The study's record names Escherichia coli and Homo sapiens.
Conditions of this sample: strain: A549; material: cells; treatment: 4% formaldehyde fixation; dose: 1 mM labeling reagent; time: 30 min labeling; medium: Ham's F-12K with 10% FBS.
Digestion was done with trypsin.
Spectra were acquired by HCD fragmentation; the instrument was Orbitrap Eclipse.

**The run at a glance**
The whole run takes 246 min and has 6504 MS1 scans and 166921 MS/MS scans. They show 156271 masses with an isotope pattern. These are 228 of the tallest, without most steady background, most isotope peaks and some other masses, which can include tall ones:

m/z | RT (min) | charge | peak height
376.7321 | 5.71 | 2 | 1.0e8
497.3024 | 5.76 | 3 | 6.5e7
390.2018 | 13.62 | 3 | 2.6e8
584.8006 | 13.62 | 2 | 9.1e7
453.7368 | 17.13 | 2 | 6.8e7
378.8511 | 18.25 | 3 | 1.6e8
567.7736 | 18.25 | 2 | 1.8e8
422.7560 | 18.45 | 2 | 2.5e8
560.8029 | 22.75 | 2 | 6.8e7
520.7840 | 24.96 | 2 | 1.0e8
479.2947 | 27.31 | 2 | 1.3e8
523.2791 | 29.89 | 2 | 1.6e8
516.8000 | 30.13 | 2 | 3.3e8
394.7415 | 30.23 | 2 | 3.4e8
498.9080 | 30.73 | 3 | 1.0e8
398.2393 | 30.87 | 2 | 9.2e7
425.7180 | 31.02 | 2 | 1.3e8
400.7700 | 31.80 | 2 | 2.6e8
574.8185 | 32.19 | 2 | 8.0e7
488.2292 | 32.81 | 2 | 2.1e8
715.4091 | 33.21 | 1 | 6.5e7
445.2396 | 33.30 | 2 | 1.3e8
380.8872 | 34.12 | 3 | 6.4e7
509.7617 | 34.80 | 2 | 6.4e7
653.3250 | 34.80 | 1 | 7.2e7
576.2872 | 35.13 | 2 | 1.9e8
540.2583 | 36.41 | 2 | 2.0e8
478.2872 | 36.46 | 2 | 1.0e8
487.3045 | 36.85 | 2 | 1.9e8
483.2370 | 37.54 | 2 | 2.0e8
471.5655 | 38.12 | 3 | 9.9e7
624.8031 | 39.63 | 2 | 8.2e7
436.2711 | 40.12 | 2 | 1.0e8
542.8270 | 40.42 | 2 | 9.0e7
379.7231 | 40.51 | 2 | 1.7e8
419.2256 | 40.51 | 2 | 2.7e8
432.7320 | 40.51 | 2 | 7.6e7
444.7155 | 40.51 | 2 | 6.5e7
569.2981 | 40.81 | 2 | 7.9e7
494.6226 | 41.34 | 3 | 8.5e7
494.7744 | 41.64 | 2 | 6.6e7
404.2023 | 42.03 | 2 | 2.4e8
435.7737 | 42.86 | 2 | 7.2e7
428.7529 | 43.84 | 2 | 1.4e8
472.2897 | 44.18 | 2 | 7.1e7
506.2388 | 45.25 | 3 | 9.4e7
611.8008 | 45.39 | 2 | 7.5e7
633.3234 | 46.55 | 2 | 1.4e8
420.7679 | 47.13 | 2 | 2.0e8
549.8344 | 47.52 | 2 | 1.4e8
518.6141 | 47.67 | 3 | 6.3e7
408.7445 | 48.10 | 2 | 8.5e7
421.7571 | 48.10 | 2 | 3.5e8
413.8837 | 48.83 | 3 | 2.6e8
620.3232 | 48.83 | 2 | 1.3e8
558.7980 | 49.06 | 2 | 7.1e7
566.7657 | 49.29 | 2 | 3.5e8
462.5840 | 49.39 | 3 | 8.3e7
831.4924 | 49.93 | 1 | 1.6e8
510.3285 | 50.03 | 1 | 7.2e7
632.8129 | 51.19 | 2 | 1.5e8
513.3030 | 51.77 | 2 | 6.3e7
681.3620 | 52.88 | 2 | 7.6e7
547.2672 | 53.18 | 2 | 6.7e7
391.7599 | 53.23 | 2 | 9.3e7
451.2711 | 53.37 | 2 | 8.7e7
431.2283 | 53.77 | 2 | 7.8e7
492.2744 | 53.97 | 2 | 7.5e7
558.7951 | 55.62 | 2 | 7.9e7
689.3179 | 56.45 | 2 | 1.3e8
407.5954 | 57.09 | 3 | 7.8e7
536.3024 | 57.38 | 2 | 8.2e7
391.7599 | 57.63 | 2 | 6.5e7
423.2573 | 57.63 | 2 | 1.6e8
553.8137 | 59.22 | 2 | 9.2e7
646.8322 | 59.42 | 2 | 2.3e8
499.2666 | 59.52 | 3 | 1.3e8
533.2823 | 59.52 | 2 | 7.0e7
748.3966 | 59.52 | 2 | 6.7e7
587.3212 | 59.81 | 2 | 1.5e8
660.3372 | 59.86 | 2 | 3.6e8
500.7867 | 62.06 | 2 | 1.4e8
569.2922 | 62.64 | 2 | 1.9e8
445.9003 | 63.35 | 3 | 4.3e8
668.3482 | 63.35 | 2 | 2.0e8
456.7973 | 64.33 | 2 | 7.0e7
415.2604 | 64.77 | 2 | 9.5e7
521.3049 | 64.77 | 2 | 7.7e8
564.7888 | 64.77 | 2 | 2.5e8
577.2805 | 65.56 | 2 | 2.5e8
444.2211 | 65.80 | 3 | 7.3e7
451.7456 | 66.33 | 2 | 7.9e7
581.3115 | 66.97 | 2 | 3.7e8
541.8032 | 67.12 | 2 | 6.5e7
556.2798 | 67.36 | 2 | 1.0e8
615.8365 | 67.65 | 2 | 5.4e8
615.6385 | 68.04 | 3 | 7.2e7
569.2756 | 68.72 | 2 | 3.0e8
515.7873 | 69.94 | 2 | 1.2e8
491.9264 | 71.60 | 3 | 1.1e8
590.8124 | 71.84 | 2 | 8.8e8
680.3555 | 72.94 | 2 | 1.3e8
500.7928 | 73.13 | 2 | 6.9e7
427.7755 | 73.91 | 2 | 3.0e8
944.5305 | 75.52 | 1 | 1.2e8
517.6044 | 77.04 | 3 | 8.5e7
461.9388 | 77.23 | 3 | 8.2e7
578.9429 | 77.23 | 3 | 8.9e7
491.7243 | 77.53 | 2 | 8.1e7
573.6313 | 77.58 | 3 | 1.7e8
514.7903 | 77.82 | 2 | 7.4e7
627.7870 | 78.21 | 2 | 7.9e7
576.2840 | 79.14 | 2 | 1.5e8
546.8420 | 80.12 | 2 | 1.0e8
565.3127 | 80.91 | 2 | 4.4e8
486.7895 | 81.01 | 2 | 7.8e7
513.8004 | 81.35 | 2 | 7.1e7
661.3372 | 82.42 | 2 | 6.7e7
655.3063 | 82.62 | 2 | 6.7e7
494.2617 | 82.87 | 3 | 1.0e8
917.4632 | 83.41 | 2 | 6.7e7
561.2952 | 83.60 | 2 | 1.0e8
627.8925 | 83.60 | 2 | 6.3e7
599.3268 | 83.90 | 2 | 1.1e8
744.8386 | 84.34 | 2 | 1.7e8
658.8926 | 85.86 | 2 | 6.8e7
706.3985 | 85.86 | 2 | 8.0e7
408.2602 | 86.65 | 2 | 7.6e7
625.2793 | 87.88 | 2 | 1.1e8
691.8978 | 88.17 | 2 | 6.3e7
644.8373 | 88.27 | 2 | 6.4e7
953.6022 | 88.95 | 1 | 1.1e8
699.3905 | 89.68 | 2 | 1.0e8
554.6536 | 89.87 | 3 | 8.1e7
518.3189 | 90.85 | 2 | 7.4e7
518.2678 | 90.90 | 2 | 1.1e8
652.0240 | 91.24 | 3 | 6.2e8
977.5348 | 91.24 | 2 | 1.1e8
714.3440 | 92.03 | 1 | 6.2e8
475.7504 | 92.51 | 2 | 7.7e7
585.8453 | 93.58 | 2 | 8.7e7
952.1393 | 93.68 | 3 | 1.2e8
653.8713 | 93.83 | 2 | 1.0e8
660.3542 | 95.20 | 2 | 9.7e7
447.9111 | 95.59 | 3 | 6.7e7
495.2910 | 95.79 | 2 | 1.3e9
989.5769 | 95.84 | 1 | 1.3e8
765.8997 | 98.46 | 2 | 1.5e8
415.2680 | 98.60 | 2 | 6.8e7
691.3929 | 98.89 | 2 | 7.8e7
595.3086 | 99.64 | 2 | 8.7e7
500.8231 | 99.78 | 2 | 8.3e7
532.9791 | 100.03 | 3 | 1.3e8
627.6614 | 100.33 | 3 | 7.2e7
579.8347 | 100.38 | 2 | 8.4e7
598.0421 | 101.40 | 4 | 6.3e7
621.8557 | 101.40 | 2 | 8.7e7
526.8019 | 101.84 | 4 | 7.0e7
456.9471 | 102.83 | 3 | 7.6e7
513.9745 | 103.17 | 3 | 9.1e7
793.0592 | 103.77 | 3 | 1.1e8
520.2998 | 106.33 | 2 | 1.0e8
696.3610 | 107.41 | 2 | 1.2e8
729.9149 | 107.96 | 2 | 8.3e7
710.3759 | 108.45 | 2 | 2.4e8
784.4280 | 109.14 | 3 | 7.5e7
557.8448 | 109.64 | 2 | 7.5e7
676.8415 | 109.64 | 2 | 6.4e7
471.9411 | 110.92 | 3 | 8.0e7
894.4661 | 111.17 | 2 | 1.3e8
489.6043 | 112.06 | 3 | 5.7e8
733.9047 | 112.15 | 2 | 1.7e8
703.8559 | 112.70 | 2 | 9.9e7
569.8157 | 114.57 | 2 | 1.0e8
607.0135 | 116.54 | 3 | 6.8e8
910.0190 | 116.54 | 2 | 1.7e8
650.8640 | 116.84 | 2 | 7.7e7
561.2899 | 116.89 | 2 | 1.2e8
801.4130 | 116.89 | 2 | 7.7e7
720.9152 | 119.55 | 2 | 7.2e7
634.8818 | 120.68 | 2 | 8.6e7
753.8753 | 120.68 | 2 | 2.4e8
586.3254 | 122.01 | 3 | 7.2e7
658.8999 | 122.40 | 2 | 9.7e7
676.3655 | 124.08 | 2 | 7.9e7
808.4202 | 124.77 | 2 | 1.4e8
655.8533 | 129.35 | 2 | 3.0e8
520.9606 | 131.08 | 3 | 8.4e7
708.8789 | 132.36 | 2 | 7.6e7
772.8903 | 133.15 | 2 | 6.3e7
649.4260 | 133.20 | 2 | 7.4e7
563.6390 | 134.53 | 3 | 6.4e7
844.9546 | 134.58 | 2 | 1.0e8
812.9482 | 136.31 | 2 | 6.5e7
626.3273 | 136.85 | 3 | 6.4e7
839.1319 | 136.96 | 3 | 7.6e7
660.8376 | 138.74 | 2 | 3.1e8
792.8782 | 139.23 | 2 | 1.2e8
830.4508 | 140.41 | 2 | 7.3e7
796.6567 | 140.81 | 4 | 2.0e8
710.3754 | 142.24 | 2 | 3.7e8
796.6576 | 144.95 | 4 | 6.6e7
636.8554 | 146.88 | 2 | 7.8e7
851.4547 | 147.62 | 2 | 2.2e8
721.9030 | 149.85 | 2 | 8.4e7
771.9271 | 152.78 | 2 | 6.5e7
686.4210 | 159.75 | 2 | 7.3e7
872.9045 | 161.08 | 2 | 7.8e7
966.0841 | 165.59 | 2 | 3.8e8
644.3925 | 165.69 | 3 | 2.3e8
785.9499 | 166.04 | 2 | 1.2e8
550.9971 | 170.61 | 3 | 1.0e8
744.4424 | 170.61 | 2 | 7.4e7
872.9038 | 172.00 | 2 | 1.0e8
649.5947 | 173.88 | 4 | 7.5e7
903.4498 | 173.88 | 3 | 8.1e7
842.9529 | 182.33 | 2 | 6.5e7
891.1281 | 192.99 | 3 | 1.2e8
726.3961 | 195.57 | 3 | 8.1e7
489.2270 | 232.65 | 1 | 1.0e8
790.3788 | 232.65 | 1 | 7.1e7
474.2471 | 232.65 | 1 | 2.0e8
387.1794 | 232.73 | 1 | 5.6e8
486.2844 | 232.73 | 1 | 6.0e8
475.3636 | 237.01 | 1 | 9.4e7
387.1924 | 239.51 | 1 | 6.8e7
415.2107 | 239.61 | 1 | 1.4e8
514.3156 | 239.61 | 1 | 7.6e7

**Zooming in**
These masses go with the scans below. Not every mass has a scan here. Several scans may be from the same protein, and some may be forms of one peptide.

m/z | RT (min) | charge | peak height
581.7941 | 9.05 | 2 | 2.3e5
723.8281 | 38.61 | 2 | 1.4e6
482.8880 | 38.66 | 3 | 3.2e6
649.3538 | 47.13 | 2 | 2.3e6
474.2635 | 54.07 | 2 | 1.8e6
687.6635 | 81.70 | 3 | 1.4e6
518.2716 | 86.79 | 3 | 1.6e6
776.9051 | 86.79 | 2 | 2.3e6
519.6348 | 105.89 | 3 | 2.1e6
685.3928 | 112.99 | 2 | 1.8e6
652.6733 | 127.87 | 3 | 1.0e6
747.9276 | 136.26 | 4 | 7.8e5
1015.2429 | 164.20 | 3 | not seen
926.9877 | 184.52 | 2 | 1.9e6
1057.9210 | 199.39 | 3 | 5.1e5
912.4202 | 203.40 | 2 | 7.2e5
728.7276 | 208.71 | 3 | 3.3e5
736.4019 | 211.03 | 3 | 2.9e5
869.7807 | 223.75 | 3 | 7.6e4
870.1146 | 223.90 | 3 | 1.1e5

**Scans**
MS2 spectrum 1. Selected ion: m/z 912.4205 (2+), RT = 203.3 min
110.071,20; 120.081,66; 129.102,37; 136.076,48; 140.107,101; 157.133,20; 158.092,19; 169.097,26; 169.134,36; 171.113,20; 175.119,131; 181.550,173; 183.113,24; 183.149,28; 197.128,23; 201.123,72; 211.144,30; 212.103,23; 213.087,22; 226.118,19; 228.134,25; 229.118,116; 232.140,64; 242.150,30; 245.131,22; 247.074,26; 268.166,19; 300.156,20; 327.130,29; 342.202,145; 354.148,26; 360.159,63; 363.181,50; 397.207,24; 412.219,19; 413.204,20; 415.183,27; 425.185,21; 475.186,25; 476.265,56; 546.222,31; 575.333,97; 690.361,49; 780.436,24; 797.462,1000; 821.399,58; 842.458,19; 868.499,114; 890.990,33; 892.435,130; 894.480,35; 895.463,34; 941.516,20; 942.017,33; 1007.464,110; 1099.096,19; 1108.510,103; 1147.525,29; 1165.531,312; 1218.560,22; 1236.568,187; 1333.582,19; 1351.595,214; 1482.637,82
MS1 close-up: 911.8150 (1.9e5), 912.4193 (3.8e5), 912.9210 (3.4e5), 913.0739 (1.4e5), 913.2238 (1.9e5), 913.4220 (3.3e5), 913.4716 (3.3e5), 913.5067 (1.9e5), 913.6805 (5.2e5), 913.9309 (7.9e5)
Labelled peaks:
158.09  y1-NH3
175.12  y1
201.12  a2
229.12  b2
232.14  y2
245.13  internal-LM
247.07  internal-MD
342.20  b3
360.16  internal-DLM
363.18  y3
475.19  internal-DLMD
476.27  y4
575.33  y5
690.36  y6
821.40  y7
892.44  y8
1007.46  y9
1108.51  y10
1147.53  y11-H2O
1165.53  y11
1218.56  y12-H2O
1236.57  y12
1333.58  y13-H2O
1351.60  y13
1482.64  y14
First choice: LDLMDAGTDAMDVLMGR
Match probability: 0.99
From: Dynamin-1-like protein (DNM1L, O00429)

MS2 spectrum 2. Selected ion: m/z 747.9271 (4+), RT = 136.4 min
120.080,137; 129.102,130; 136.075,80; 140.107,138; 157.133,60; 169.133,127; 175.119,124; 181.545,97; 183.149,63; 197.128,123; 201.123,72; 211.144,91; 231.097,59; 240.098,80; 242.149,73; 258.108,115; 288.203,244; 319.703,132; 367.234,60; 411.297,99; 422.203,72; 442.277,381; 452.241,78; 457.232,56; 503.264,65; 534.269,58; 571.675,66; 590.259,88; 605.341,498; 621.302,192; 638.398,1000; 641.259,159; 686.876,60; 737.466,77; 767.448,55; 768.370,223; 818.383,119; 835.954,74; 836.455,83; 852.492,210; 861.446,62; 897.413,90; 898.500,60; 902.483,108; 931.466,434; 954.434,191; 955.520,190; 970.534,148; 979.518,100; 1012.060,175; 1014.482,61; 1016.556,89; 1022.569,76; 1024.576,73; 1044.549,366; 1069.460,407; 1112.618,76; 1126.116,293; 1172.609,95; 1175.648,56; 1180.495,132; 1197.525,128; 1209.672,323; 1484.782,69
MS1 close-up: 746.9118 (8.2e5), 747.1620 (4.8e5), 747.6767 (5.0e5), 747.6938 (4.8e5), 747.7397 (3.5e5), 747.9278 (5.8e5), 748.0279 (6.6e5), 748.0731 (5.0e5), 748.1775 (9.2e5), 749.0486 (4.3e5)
Labelled peaks:
175.12  y1
319.70  y6^2
367.23  internal-VPVA
442.28  y4
638.40  y6
737.47  y7
767.45  b7
852.49  y8
898.50  b17^2
955.52  b18^2
1012.06  b19^2
1022.57  b10
1126.12  b21^2
1175.65  b22^2
First choice: SKPIPIMPASPQK(prop)GHAVNLLDVPVPVAR with an M+1 precursor
Match probability: 0.40
From: Dynamin-1-like protein (DNM1L, O00429), if the peptide is right

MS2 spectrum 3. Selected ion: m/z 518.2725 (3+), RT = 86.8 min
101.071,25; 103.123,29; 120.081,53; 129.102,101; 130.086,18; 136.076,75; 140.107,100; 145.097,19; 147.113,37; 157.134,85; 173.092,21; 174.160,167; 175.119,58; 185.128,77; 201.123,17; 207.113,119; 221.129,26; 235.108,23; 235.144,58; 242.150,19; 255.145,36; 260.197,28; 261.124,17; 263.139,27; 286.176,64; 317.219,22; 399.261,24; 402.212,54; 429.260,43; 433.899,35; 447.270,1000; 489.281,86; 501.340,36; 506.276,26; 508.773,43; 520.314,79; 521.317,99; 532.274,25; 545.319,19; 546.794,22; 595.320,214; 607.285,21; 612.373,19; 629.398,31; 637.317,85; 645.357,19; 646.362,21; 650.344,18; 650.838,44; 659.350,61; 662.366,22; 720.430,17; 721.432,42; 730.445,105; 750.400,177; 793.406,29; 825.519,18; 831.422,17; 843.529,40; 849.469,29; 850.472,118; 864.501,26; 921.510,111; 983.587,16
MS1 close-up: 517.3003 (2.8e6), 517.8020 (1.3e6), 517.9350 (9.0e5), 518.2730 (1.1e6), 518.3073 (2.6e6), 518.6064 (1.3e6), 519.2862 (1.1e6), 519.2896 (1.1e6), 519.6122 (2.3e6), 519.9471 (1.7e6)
Labelled peaks:
101.07  Q immonium
129.10  y1-H2O
130.09  y1-NH3
136.08  Y immonium
147.11  y1
235.14  a2
260.20  y2
263.14  b2
317.22  y3
501.34  y4
612.37  y5-NH3
629.40  y5
730.45  y6
825.52  y7-H2O
843.53  y7
983.59  y9-H2O
First choice: YVEC(cam)SALTQK(prop)GLK
Match probability: 0.40
From: Cell division control protein 42 homolog (CDC42, P60953) (or a close relative), if the peptide is right

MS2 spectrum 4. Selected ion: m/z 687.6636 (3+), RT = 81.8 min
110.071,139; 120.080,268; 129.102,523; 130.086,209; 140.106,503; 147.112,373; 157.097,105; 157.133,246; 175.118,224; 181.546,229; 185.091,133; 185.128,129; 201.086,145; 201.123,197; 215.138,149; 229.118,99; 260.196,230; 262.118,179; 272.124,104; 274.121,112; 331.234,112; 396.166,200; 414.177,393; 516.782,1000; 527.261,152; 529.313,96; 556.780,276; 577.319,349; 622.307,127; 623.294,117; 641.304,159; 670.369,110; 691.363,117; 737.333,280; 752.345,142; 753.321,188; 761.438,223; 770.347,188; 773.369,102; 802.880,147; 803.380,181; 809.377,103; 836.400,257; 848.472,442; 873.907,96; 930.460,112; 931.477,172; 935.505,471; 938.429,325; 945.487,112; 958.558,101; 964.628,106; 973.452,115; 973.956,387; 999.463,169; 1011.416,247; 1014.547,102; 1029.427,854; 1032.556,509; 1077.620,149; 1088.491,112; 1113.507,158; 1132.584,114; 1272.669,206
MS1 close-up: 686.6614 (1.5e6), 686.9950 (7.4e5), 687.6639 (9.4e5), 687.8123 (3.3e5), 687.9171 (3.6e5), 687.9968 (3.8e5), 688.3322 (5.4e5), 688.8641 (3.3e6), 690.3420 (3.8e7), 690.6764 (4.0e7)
Labelled peaks:
110.07  H immonium
120.08  F immonium
129.10  y1-H2O
130.09  y1-NH3
147.11  y1
157.10  internal-PS-CO
185.09  internal-PS
260.20  y2
272.12  internal-PSS
396.17  b3-H2O
414.18  b3
516.78  y9^2
527.26  b4
577.32  y5
623.29  b5-H2O
641.30  b5
753.32  b6-NH3
761.44  y6
770.35  b6
848.47  y7
935.51  y8
1011.42  b9-H2O
1014.55  y9-H2O
1029.43  b9
1032.56  y9
First choice: EFHLNESGDPSSK(prop)STEIK
Match probability: 0.90
From: Protein SET (SET, Q01105)

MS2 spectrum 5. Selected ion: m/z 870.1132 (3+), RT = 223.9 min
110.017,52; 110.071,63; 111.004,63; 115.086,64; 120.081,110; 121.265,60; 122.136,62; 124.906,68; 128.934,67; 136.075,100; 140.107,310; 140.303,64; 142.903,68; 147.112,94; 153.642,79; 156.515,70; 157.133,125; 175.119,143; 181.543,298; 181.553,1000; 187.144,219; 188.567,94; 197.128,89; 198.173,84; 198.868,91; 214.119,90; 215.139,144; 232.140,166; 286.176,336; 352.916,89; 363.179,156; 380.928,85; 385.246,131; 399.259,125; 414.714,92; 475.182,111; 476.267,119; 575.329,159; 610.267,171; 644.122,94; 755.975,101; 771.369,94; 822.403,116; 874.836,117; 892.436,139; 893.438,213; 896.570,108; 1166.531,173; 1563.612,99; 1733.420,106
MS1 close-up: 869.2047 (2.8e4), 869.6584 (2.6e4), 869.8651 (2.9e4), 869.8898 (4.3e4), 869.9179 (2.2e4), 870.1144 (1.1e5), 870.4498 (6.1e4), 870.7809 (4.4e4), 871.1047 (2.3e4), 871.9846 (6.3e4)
Labelled peaks:
175.12  y1
187.14  a2
197.13  b2-H2O
215.14  b2
232.14  y2
286.18  b3
363.18  y3
385.25  b4
399.26  internal-ITK(prop)
475.18  internal-DLMD
476.27  y4
575.33  y5
610.27  y12-NH3^2
892.44  y8
893.44  y8+i
896.57  b8
First choice: TLAVITK(prop)LDLMDAGTDAMDVLMGR with an M+2 precursor
Match probability: 0.40
From: Dynamin-1-like protein (DNM1L, O00429), if the peptide is right

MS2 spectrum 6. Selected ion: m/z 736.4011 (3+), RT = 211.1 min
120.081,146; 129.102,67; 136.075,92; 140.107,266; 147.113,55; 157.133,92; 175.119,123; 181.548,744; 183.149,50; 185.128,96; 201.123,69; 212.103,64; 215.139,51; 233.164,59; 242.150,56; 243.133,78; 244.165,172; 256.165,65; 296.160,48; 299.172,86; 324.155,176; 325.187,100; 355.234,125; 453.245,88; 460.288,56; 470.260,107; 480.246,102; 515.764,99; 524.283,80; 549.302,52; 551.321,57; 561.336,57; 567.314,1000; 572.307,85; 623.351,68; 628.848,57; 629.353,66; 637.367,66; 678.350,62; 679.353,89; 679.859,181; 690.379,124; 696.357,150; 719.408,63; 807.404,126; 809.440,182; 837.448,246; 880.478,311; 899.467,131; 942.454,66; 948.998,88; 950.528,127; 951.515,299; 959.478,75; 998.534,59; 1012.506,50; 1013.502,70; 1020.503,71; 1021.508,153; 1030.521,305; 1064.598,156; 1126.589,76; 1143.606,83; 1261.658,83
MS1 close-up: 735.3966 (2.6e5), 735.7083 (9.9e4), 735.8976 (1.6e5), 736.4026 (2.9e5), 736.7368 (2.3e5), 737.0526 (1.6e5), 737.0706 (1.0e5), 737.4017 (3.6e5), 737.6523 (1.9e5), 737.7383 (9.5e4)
Labelled peaks:
120.08  F immonium
129.10  y1-H2O
147.11  y1
157.13  internal-AI-CO
185.13  internal-AI
215.14  internal-LE-CO
243.13  internal-LE
244.17  y2
256.17  internal-LAA
299.17  internal-K(prop)N
324.16  internal-EPP
355.23  b3
470.26  y4
480.25  b8^2
515.76  b9^2
549.30  y5-H2O
551.32  b5-NH3
567.31  y5
572.31  b10^2
628.85  b11^2
629.35  b11^2+i
678.35  y6-H2O
696.36  y6
809.44  y7
880.48  y8
942.45  b8-NH3
951.52  y9
959.48  b8
1012.51  b9-H2O
1013.50  b9-NH3
1030.52  b9
1064.60  y10
1126.59  b10-NH3
1143.61  b10
First choice: GLK(prop)NVFDEAILAALEPPEPK
Match probability: 0.85
From: Cell division control protein 42 homolog (CDC42, P60953)

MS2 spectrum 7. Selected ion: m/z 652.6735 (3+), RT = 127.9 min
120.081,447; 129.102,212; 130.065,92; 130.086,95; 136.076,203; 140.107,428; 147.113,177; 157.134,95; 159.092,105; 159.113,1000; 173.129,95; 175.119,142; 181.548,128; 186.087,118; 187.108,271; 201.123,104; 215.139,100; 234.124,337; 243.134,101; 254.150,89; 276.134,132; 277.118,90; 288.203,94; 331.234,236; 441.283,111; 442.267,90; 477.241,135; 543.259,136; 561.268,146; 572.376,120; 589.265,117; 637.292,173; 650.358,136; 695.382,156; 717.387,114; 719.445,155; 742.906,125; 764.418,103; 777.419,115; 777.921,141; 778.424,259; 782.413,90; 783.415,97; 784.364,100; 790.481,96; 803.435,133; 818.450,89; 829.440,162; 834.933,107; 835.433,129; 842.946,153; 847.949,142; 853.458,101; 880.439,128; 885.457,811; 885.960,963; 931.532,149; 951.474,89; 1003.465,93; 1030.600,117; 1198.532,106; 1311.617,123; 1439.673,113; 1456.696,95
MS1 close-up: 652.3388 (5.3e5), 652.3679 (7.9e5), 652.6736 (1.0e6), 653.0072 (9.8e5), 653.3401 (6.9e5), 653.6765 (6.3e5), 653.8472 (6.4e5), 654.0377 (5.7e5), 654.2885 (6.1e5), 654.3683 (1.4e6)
Labelled peaks:
120.08  F immonium
129.10  y1-H2O
130.09  y1-NH3
136.08  Y immonium
147.11  y1
159.11  a2
187.11  b2
331.23  y2
441.28  y3-H2O
442.27  y3-NH3
572.38  y4
719.45  y5
777.42  y12^2
777.92  y12^2+i
778.42  y12^2+2i
790.48  y6
834.93  y13^2
835.43  y13^2+i
885.46  y14^2
885.96  y14^2+i
1003.47  b9
First choice: SVTDSIRDEYAFLQK(prop)K
Match probability: 0.90
From: Dynamin-1-like protein (DNM1L, O00429)

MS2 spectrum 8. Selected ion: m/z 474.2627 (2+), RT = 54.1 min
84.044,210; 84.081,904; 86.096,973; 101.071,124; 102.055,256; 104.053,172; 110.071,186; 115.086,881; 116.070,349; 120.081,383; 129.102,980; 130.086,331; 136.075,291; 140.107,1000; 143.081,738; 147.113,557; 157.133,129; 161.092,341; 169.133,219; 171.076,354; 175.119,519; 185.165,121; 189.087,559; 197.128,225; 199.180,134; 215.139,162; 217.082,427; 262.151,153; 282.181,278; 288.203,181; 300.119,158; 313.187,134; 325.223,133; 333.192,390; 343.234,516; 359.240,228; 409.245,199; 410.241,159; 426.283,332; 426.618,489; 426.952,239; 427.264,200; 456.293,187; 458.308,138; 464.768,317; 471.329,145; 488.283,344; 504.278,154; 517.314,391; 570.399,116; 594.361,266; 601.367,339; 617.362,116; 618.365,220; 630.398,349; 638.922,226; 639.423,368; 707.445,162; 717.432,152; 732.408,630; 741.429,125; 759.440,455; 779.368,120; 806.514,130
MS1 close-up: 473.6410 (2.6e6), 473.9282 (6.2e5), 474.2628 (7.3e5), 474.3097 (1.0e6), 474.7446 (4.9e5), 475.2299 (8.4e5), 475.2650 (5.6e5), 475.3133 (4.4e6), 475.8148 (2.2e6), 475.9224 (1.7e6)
Labelled peaks:
84.04  E-H2O immonium
84.08  K-NH3 immonium
86.10  L/I immonium
102.06  E immonium
129.10  y1-H2O
130.09  y1-NH3
147.11  y1
161.09  a2
171.08  b2-H2O
189.09  b2
300.12  b3-H2O
333.19  y2
517.31  y3
630.40  y4
741.43  y5-H2O
759.44  y5
First choice: STEIK(prop)WK
Match probability: 0.90
From: Protein SET (SET, Q01105)

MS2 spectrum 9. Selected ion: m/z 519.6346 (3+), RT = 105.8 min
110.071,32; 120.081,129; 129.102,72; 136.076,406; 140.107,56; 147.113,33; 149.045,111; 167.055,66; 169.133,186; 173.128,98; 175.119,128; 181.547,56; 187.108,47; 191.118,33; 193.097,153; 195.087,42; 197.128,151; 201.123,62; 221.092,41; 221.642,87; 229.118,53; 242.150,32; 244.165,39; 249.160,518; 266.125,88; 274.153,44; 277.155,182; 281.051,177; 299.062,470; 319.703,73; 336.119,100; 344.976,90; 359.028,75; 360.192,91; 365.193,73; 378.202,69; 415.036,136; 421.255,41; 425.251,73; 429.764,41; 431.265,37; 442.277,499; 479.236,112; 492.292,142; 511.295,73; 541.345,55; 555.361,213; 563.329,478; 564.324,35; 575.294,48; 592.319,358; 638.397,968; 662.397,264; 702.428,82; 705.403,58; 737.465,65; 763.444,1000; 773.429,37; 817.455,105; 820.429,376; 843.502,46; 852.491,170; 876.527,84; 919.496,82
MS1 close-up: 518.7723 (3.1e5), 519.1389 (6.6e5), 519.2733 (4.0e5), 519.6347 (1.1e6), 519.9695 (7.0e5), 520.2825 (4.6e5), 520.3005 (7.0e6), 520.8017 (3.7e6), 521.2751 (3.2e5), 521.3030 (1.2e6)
Labelled peaks:
110.07  H immonium
175.12  y1
195.09  b2
221.64  y4^2
266.13  b3
319.70  y6^2
365.19  b4
425.25  y4-NH3
431.27  y12^3
442.28  y4
479.24  b5
541.35  y5
564.32  a6
575.29  b6-NH3
592.32  b6
638.40  y6
705.40  b7
737.47  y7
820.43  b8
852.49  y8
919.50  b9
First choice: GHAVNLLDVPVPVAR
Match probability: 0.99
From: Dynamin-1-like protein (DNM1L, O00429)
Looks chimeric with: YLTVAAVFR/2 at m/z 520.30, with b2 277.16, b3 378.20, y3 421.26, y4 492.29, y5 563.33, y6 662.40, y7 763.44, y8 876.53

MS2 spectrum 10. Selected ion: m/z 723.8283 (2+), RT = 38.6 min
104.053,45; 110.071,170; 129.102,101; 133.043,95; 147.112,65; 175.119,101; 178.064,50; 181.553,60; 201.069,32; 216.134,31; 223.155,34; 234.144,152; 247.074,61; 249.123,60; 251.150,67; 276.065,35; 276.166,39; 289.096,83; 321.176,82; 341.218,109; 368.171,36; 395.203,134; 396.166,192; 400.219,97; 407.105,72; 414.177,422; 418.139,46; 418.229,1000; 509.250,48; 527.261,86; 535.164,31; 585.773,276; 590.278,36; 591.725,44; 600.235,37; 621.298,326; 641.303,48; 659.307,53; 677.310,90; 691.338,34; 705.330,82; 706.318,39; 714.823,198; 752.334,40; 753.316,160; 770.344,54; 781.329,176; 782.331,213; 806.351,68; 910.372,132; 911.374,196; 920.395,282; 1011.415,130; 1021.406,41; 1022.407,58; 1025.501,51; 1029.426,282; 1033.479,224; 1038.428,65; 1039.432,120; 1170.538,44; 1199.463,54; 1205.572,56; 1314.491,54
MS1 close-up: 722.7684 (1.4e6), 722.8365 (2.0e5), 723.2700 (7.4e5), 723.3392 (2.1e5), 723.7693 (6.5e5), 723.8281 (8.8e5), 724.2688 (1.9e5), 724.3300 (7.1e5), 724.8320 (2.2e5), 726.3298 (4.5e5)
Relative to scan 4, the neutral mass is about 614.33 Da lighter. Shared peaks include scan 4's b3, b4, b5, b6, b9 and y1. Moved by the same mass: that scan's y7 to 234.14 (y2 here), y8 to 321.18 (y3 here), y9 to 418.23 (y4 here).
Labelled peaks:
110.07  H immonium
129.10  y1-H2O
147.11  y1
216.13  y2-H2O
223.16  internal-HL-CO
234.14  y2
249.12  a2
251.15  internal-HL
321.18  y3
396.17  b3-H2O
400.22  y4-H2O
414.18  b3
418.23  y4
509.25  b4-H2O
527.26  b4
585.77  y11^2
590.28  y6
641.30  b5
659.31  y12^2
677.31  y7
714.82  prec-H2O^2
752.33  b6-H2O
753.32  b6-NH3
770.34  b6
806.35  y8
920.40  y9
1011.42  b9-H2O
1029.43  b9
1033.48  y10
1170.54  y11
First choice: EFHLNESGDPSSK
Match probability: 0.99
From: Protein SET (SET, Q01105) (or a close relative)
Looks chimeric with: MDC(cam)QEC(cam)PEGYR/2 at m/z 722.77, with y1 175.12, b2 247.07, y3 395.20, b3 407.11, b4 535.16, y5 621.30, y6 781.33, y7 910.37, y8 1038.43

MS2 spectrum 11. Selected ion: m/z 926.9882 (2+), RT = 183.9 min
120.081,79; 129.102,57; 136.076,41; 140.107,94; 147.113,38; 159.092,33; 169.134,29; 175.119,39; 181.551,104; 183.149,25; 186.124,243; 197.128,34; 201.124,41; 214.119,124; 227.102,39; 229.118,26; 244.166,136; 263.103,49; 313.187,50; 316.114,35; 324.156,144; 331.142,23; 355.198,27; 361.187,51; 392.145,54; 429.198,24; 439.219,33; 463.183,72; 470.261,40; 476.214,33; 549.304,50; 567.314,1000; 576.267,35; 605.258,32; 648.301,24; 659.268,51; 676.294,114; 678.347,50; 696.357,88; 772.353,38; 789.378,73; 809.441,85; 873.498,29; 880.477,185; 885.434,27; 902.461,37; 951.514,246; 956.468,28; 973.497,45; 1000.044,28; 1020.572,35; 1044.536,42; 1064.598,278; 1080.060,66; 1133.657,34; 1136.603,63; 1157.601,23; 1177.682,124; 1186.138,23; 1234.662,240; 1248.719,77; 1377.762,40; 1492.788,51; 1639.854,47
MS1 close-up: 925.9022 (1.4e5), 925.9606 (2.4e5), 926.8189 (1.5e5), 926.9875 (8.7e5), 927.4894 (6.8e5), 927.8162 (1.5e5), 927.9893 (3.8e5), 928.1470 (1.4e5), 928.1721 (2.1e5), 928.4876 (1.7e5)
Compared with scan 6, this peptide measures about 354.22 Da lighter. Recurring here: that scan's y2, y4, y5, y6, y7, y8, y9 and y10. Shifted by that mass: that scan's b8 to 605.26 (b5 here), b9 to 676.29 (b6 here), b10 to 789.38 (b7 here).
Labelled peaks:
120.08  F immonium
129.10  y1-H2O
147.11  y1
186.12  a2
214.12  b2
227.10  internal-EP
244.17  y2
263.10  internal-FD
316.11  internal-DEA
324.16  internal-EPP
355.20  y3-H2O
361.19  b3
392.15  internal-FDE
429.20  internal-DEAI
463.18  internal-FDEA
470.26  y4
476.21  b4
549.30  y5-H2O
567.31  y5
605.26  b5
648.30  a6
659.27  b6-NH3
676.29  b6
678.35  y6-H2O
696.36  y6
772.35  b7-NH3
789.38  b7
809.44  y7
880.48  y8
885.43  b8-NH3
902.46  b8
951.51  y9
956.47  b9-NH3
973.50  b9
1044.54  b10
1064.60  y10
1177.68  y11
1248.72  y12
1377.76  y13
1492.79  y14
1639.85  y15
First choice: NVFDEAILAALEPPEPK
Match probability: 0.99
From: Cell division control protein 42 homolog (CDC42, P60953)

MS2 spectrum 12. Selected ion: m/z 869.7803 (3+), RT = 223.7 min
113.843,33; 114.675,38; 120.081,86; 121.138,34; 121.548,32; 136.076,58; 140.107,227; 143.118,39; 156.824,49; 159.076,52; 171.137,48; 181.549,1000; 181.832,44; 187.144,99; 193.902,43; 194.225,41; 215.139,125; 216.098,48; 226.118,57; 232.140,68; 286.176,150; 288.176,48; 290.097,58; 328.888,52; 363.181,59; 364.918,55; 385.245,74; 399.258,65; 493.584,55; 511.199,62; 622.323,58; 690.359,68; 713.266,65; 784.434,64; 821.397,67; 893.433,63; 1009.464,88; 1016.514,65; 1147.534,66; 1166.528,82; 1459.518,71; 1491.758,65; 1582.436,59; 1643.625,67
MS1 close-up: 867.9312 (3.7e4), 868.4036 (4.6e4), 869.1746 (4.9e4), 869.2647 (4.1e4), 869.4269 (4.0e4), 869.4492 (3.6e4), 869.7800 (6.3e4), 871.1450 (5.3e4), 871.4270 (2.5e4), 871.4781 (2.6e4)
Labelled peaks:
187.14  a2
215.14  b2
232.14  y2
286.18  b3
363.18  y3
385.25  b4
399.26  internal-ITK(prop)
690.36  y6
821.40  y7
First choice: TLAVITK(prop)LDLMDAGTDAMDVLMGR with an M+1 precursor
Match probability: 0.40
From: Dynamin-1-like protein (DNM1L, O00429), if the peptide is right

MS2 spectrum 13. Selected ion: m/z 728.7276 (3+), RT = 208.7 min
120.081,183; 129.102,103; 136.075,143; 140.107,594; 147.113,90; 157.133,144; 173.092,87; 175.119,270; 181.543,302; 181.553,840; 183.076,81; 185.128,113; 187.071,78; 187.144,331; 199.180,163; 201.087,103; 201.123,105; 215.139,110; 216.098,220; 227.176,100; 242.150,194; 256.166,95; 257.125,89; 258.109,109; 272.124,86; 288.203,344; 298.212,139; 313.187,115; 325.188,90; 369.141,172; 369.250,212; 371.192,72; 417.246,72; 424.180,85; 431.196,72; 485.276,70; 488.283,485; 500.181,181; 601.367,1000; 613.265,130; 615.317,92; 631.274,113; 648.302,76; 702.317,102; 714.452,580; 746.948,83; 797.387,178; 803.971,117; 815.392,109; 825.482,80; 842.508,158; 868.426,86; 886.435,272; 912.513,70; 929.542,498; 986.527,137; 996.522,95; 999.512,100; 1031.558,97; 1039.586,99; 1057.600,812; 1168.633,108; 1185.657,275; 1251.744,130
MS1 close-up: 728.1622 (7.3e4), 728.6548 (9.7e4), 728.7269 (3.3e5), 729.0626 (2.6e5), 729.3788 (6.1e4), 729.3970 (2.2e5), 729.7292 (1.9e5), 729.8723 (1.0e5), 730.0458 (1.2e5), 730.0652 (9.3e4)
Labelled peaks:
157.13  internal-AL-CO
173.09  a2
175.12  y1
183.08  b2-H2O
185.13  internal-AL
187.07  internal-AD
199.18  internal-II-CO
201.09  b2
216.10  internal-SQ
227.18  internal-II
242.15  internal-LQ
256.17  internal-K(prop)A
257.13  internal-QGA
258.11  internal-AAD
272.12  b3
288.20  y2
298.21  internal-LK(prop)
313.19  internal-ALQ
369.14  b4-H2O
369.25  internal-LK(prop)A
417.25  y3
431.20  internal-ADML
488.28  y4
500.18  b5-H2O
601.37  y5
613.27  b6-H2O
631.27  b6
714.45  y6
797.39  b7-H2O
815.39  b7
825.48  y7-NH3
842.51  y7
868.43  b8-H2O
886.44  b8
912.51  y8-NH3
929.54  y8
996.52  b19-H2O^2
999.51  b9
1039.59  y10-H2O
1057.60  y10
1168.63  y11-NH3
1185.66  y11
First choice: EAADMLK(prop)ALQGASQIIAEIR
Match probability: 0.90
From: Dynamin-1-like protein (DNM1L, O00429)

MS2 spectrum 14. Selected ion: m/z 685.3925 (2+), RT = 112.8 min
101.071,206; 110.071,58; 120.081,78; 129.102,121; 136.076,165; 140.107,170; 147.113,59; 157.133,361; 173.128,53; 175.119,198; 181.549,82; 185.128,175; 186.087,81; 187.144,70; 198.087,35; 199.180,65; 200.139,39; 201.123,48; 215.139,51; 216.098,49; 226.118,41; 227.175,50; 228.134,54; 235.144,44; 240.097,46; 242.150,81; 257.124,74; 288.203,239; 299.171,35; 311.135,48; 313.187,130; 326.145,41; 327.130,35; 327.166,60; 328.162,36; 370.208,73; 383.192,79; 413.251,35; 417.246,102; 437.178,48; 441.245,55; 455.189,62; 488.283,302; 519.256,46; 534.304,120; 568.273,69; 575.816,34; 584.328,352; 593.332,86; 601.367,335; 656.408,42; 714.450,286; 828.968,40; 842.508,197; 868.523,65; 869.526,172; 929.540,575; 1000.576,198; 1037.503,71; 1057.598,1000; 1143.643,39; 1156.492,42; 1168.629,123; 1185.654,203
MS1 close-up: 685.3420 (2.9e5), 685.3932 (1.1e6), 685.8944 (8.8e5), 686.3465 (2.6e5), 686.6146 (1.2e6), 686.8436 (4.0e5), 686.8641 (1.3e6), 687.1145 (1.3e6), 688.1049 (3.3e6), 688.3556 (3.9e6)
Against scan 13, this peptide measures about 814.39 Da lighter. The peaks in common include scan 13's y3, y4, y5, y6, y7, y8, y10 and y11. Moved by the same mass: scan 13's b9 to 185.13 (b2 here).
Labelled peaks:
101.07  Q immonium
157.13  a2
175.12  y1
185.13  b2
186.09  internal-QG
198.09  internal-SQ-H2O
199.18  internal-II-CO
216.10  internal-SQ
227.18  internal-II
242.15  internal-LQ
257.12  internal-QGA
288.20  y2
299.17  internal-LQG
313.19  b3
370.21  b4
413.25  a5
417.25  y3
441.25  b5
488.28  y4
584.33  y11-H2O^2
593.33  y11^2
601.37  y5
714.45  y6
842.51  y7
929.54  y8
1000.58  y9
1057.60  y10
1168.63  y11-NH3
1185.65  y11
First choice: ALQGASQIIAEIR
Match probability: 0.99
From: Dynamin-1-like protein (DNM1L, O00429)

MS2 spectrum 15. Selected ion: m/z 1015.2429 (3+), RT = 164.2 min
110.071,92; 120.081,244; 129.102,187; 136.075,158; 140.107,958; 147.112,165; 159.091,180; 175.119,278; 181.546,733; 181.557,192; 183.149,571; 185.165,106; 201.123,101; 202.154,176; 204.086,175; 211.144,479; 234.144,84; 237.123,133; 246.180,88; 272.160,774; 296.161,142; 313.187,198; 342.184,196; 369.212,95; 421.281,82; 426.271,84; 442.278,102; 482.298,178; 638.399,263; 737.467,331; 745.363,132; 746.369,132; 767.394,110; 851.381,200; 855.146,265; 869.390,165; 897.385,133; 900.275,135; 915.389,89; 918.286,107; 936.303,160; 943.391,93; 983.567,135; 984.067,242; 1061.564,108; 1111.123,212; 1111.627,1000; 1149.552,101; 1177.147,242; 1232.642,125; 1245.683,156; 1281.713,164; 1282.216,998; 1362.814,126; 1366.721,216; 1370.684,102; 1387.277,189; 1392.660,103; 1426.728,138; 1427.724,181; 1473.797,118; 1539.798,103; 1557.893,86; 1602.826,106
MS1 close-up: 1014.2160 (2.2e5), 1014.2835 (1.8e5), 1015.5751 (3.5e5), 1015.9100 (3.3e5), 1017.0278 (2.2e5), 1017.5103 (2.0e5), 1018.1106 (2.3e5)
Labelled peaks:
110.07  H immonium
175.12  y1
272.16  b2
342.18  internal-PIM
369.21  b3
421.28  internal-PIPI
442.28  y4
482.30  b4
638.40  y6
737.47  y7
983.57  y18^2
984.07  y18^2+i
1061.56  b10-NH3
1111.12  y21^2
1281.71  y24^2
1362.81  y13
First choice: SK(prop)PIPIMPASPQK(prop)GHAVNLLDVPVPVAR
Match probability: 0.40
From: Dynamin-1-like protein (DNM1L, O00429), if the peptide is right

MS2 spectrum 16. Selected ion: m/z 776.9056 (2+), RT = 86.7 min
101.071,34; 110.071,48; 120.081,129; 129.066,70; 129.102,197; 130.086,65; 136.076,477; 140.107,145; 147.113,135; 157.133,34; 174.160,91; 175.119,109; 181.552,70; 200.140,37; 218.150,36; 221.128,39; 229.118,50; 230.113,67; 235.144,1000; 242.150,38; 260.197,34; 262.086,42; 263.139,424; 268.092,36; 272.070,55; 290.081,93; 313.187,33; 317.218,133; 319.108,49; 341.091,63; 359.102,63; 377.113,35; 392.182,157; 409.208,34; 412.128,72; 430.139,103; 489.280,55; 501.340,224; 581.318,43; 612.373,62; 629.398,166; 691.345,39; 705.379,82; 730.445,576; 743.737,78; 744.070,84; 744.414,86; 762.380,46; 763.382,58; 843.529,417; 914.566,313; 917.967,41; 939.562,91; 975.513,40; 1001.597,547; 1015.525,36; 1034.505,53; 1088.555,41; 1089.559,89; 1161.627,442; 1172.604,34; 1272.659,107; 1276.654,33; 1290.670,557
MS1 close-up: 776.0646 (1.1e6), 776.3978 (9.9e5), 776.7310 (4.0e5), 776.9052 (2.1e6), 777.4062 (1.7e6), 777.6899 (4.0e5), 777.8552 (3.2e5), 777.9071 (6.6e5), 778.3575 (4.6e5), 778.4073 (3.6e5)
Labelled peaks:
101.07  Q immonium
129.10  y1-H2O
130.09  y1-NH3
136.08  Y immonium
147.11  y1
229.12  internal-VE
230.11  internal-TQ
235.14  a2
242.15  internal-K(prop)G
260.20  y2
262.09  internal-EC(cam)-CO
263.14  b2
272.07  internal-EC(cam)-H2O
290.08  internal-EC(cam)
313.19  internal-QK(prop)
317.22  y3
319.11  internal-C(cam)SA
359.10  internal-EC(cam)S-H2O
377.11  internal-EC(cam)S
392.18  b3
501.34  y4
581.32  y10^2
612.37  y5-NH3
629.40  y5
730.45  y6
843.53  y7
914.57  y8
1001.60  y9
1161.63  y10
1272.66  y11-H2O
1290.67  y11
First choice: YVEC(cam)SALTQK(prop)GLK
Match probability: 0.90
From: Cell division control protein 42 homolog (CDC42, P60953) (or a close relative)

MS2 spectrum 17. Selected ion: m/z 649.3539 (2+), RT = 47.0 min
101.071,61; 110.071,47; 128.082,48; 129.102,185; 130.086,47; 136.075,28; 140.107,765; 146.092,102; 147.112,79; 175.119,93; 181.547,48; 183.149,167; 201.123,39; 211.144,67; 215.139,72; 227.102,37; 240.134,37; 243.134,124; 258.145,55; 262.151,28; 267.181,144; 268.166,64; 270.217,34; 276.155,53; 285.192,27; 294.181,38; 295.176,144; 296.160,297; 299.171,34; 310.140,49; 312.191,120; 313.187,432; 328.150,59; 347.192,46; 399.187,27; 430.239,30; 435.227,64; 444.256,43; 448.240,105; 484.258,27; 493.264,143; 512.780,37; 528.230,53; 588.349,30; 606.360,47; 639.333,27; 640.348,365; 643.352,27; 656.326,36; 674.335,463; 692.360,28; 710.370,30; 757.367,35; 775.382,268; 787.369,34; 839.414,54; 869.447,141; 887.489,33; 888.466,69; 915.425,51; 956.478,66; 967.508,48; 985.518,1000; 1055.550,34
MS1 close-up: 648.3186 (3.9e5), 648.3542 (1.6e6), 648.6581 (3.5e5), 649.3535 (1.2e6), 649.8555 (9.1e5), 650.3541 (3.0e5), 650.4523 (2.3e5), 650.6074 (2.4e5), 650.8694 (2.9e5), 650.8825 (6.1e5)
Labelled peaks:
101.07  a1
129.10  y1-H2O
130.09  y1-NH3
147.11  y1
183.15  internal-PI-CO
211.14  internal-PI
215.14  internal-IT
227.10  internal-PE
258.15  y2-H2O
276.16  y2
285.19  a2
294.18  internal-PIT-H2O
295.18  b2-H2O
296.16  b2-NH3
310.14  internal-TPE-H2O
312.19  internal-PIT
313.19  b2
328.15  internal-TPE
347.19  y3
399.19  internal-PETA
448.24  y4
484.26  y9-H2O^2
493.26  y9^2
528.23  internal-PETAE
606.36  b5-H2O
639.33  internal-PITPET
640.35  prec-H2O^2
656.33  y6-H2O
674.34  y6
757.37  y7-H2O
775.38  y7
888.47  y8
967.51  y9-H2O
985.52  y9
First choice: QK(prop)PITPETAEK
Match probability: 0.90
From: Cell division control protein 42 homolog (CDC42, P60953)

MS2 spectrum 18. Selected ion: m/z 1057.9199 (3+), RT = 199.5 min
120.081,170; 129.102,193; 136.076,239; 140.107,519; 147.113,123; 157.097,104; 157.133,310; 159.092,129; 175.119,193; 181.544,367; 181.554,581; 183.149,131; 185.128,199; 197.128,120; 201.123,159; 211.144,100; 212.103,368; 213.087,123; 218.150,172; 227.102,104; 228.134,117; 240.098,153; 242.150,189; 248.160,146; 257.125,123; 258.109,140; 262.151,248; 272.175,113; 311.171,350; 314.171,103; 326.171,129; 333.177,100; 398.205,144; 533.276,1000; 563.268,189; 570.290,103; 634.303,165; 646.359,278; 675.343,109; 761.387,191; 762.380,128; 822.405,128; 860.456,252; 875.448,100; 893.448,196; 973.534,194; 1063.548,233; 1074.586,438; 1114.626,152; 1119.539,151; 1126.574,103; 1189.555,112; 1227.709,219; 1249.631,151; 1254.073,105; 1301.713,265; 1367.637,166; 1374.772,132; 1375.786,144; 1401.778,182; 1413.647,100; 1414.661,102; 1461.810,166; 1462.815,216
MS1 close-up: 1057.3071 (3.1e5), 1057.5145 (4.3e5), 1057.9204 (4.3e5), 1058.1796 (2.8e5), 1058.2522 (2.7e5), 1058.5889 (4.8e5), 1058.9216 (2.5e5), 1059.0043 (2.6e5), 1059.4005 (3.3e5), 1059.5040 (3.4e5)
Labelled peaks:
120.08  F immonium
129.10  a2
147.11  y1
157.10  b2
248.16  y2
311.17  internal-PNV
326.17  internal-DLP
398.21  internal-SPNV
533.28  y5
646.36  y6
761.39  y7
860.46  y8
973.53  y9
1074.59  y10
1114.63  b10
1227.71  b11
1301.71  y12
1374.77  b12
1375.79  b12+i
1461.81  b13
1462.82  b13+i
First choice: GVSPEPIHLK(prop)IFSPNVVNLTLVDLPGMTK
Match probability: 0.85
From: Dynamin-1-like protein (DNM1L, O00429)

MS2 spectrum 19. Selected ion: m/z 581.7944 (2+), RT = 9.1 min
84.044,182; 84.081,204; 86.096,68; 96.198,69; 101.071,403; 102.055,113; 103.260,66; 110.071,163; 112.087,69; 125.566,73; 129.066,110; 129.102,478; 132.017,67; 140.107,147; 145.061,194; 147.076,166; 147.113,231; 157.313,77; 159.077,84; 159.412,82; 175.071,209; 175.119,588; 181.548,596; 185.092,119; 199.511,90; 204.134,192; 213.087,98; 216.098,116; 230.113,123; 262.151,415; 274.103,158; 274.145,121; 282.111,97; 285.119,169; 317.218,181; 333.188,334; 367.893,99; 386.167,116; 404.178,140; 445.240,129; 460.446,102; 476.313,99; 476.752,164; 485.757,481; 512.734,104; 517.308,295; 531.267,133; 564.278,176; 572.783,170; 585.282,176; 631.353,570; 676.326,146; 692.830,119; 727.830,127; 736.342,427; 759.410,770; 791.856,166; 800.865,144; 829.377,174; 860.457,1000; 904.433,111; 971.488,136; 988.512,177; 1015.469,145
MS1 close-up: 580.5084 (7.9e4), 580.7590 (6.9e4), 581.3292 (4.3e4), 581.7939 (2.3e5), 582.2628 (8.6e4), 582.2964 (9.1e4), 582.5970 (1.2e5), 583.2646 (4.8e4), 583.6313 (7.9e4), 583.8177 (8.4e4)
Labelled peaks:
84.04  Q-NH3 immonium
101.07  Q immonium
112.09  R-NH3 immonium
147.08  a2
159.08  internal-AS
175.07  b2
175.12  y1
216.10  internal-SQ
230.11  internal-QT
262.15  y2
285.12  b3-H2O
333.19  y3
386.17  b4-H2O
404.18  b4
485.76  y8-H2O^2
517.31  y4
572.78  prec-H2O^2
631.35  y5
759.41  y6
860.46  y7
971.49  y8-NH3
988.51  y8
First choice: SSQTQNK(prop)ASR
Match probability: 0.90
From: Protein SET (SET, Q01105) (or a close relative)

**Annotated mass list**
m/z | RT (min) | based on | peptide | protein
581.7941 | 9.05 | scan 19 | SSQTQNK(prop)ASR | SET (or a close relative)
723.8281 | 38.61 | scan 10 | EFHLNESGDPSSK | SET (or a close relative)
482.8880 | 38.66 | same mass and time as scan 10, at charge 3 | EFHLNESGDPSSK | SET (or a close relative)
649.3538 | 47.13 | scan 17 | QK(prop)PITPETAEK | CDC42
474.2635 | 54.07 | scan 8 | STEIK(prop)WK | SET
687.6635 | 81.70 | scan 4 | EFHLNESGDPSSK(prop)STEIK | SET
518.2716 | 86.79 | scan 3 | YVEC(cam)SALTQK(prop)GLK (only a guess) | CDC42 (or a close relative), if the peptide is right
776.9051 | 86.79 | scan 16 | YVEC(cam)SALTQK(prop)GLK | CDC42 (or a close relative)
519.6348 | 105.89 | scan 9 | GHAVNLLDVPVPVAR | DNM1L
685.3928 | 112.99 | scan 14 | ALQGASQIIAEIR | DNM1L
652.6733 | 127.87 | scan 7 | SVTDSIRDEYAFLQK(prop)K | DNM1L
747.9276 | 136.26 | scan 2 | SKPIPIMPASPQK(prop)GHAVNLLDVPVPVAR with an M+1 precursor (only a guess) | DNM1L, if the peptide is right
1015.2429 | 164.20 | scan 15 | SK(prop)PIPIMPASPQK(prop)GHAVNLLDVPVPVAR (only a guess) | DNM1L, if the peptide is right
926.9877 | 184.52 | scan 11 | NVFDEAILAALEPPEPK | CDC42
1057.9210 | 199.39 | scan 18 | GVSPEPIHLK(prop)IFSPNVVNLTLVDLPGMTK | DNM1L
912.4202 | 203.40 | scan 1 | LDLMDAGTDAMDVLMGR | DNM1L
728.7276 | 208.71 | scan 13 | EAADMLK(prop)ALQGASQIIAEIR | DNM1L
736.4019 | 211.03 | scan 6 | GLK(prop)NVFDEAILAALEPPEPK | CDC42
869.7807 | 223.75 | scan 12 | TLAVITK(prop)LDLMDAGTDAMDVLMGR with an M+1 precursor (only a guess) | DNM1L, if the peptide is right
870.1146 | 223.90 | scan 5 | TLAVITK(prop)LDLMDAGTDAMDVLMGR with an M+2 precursor (only a guess) | DNM1L, if the peptide is right

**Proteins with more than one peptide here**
- Scans 1, 7, 9, 13, 14 and 18: 6 peptides of Dynamin-1-like protein (DNM1L, O00429). These scans cover residues 124-152, 217-233, 257-272, 620-634 and 712-731 of its 736 residues. Scans 2, 5, 12 and 15 may belong here too.
- Scans 4, 8, 10 and 19: 4 peptides of Protein SET (SET, Q01105). These scans cover residues 155-174 and 183-192 of its 290 residues. 2 of the peptides could also come from a close relative.
- Scans 6, 11, 16 and 17: 4 peptides of Cell division control protein 42 homolog (CDC42, P60953). These scans cover residues 134-144 and 154-183 of its 191 residues. 1 of the peptides could also come from a close relative. Scan 3 may belong here too.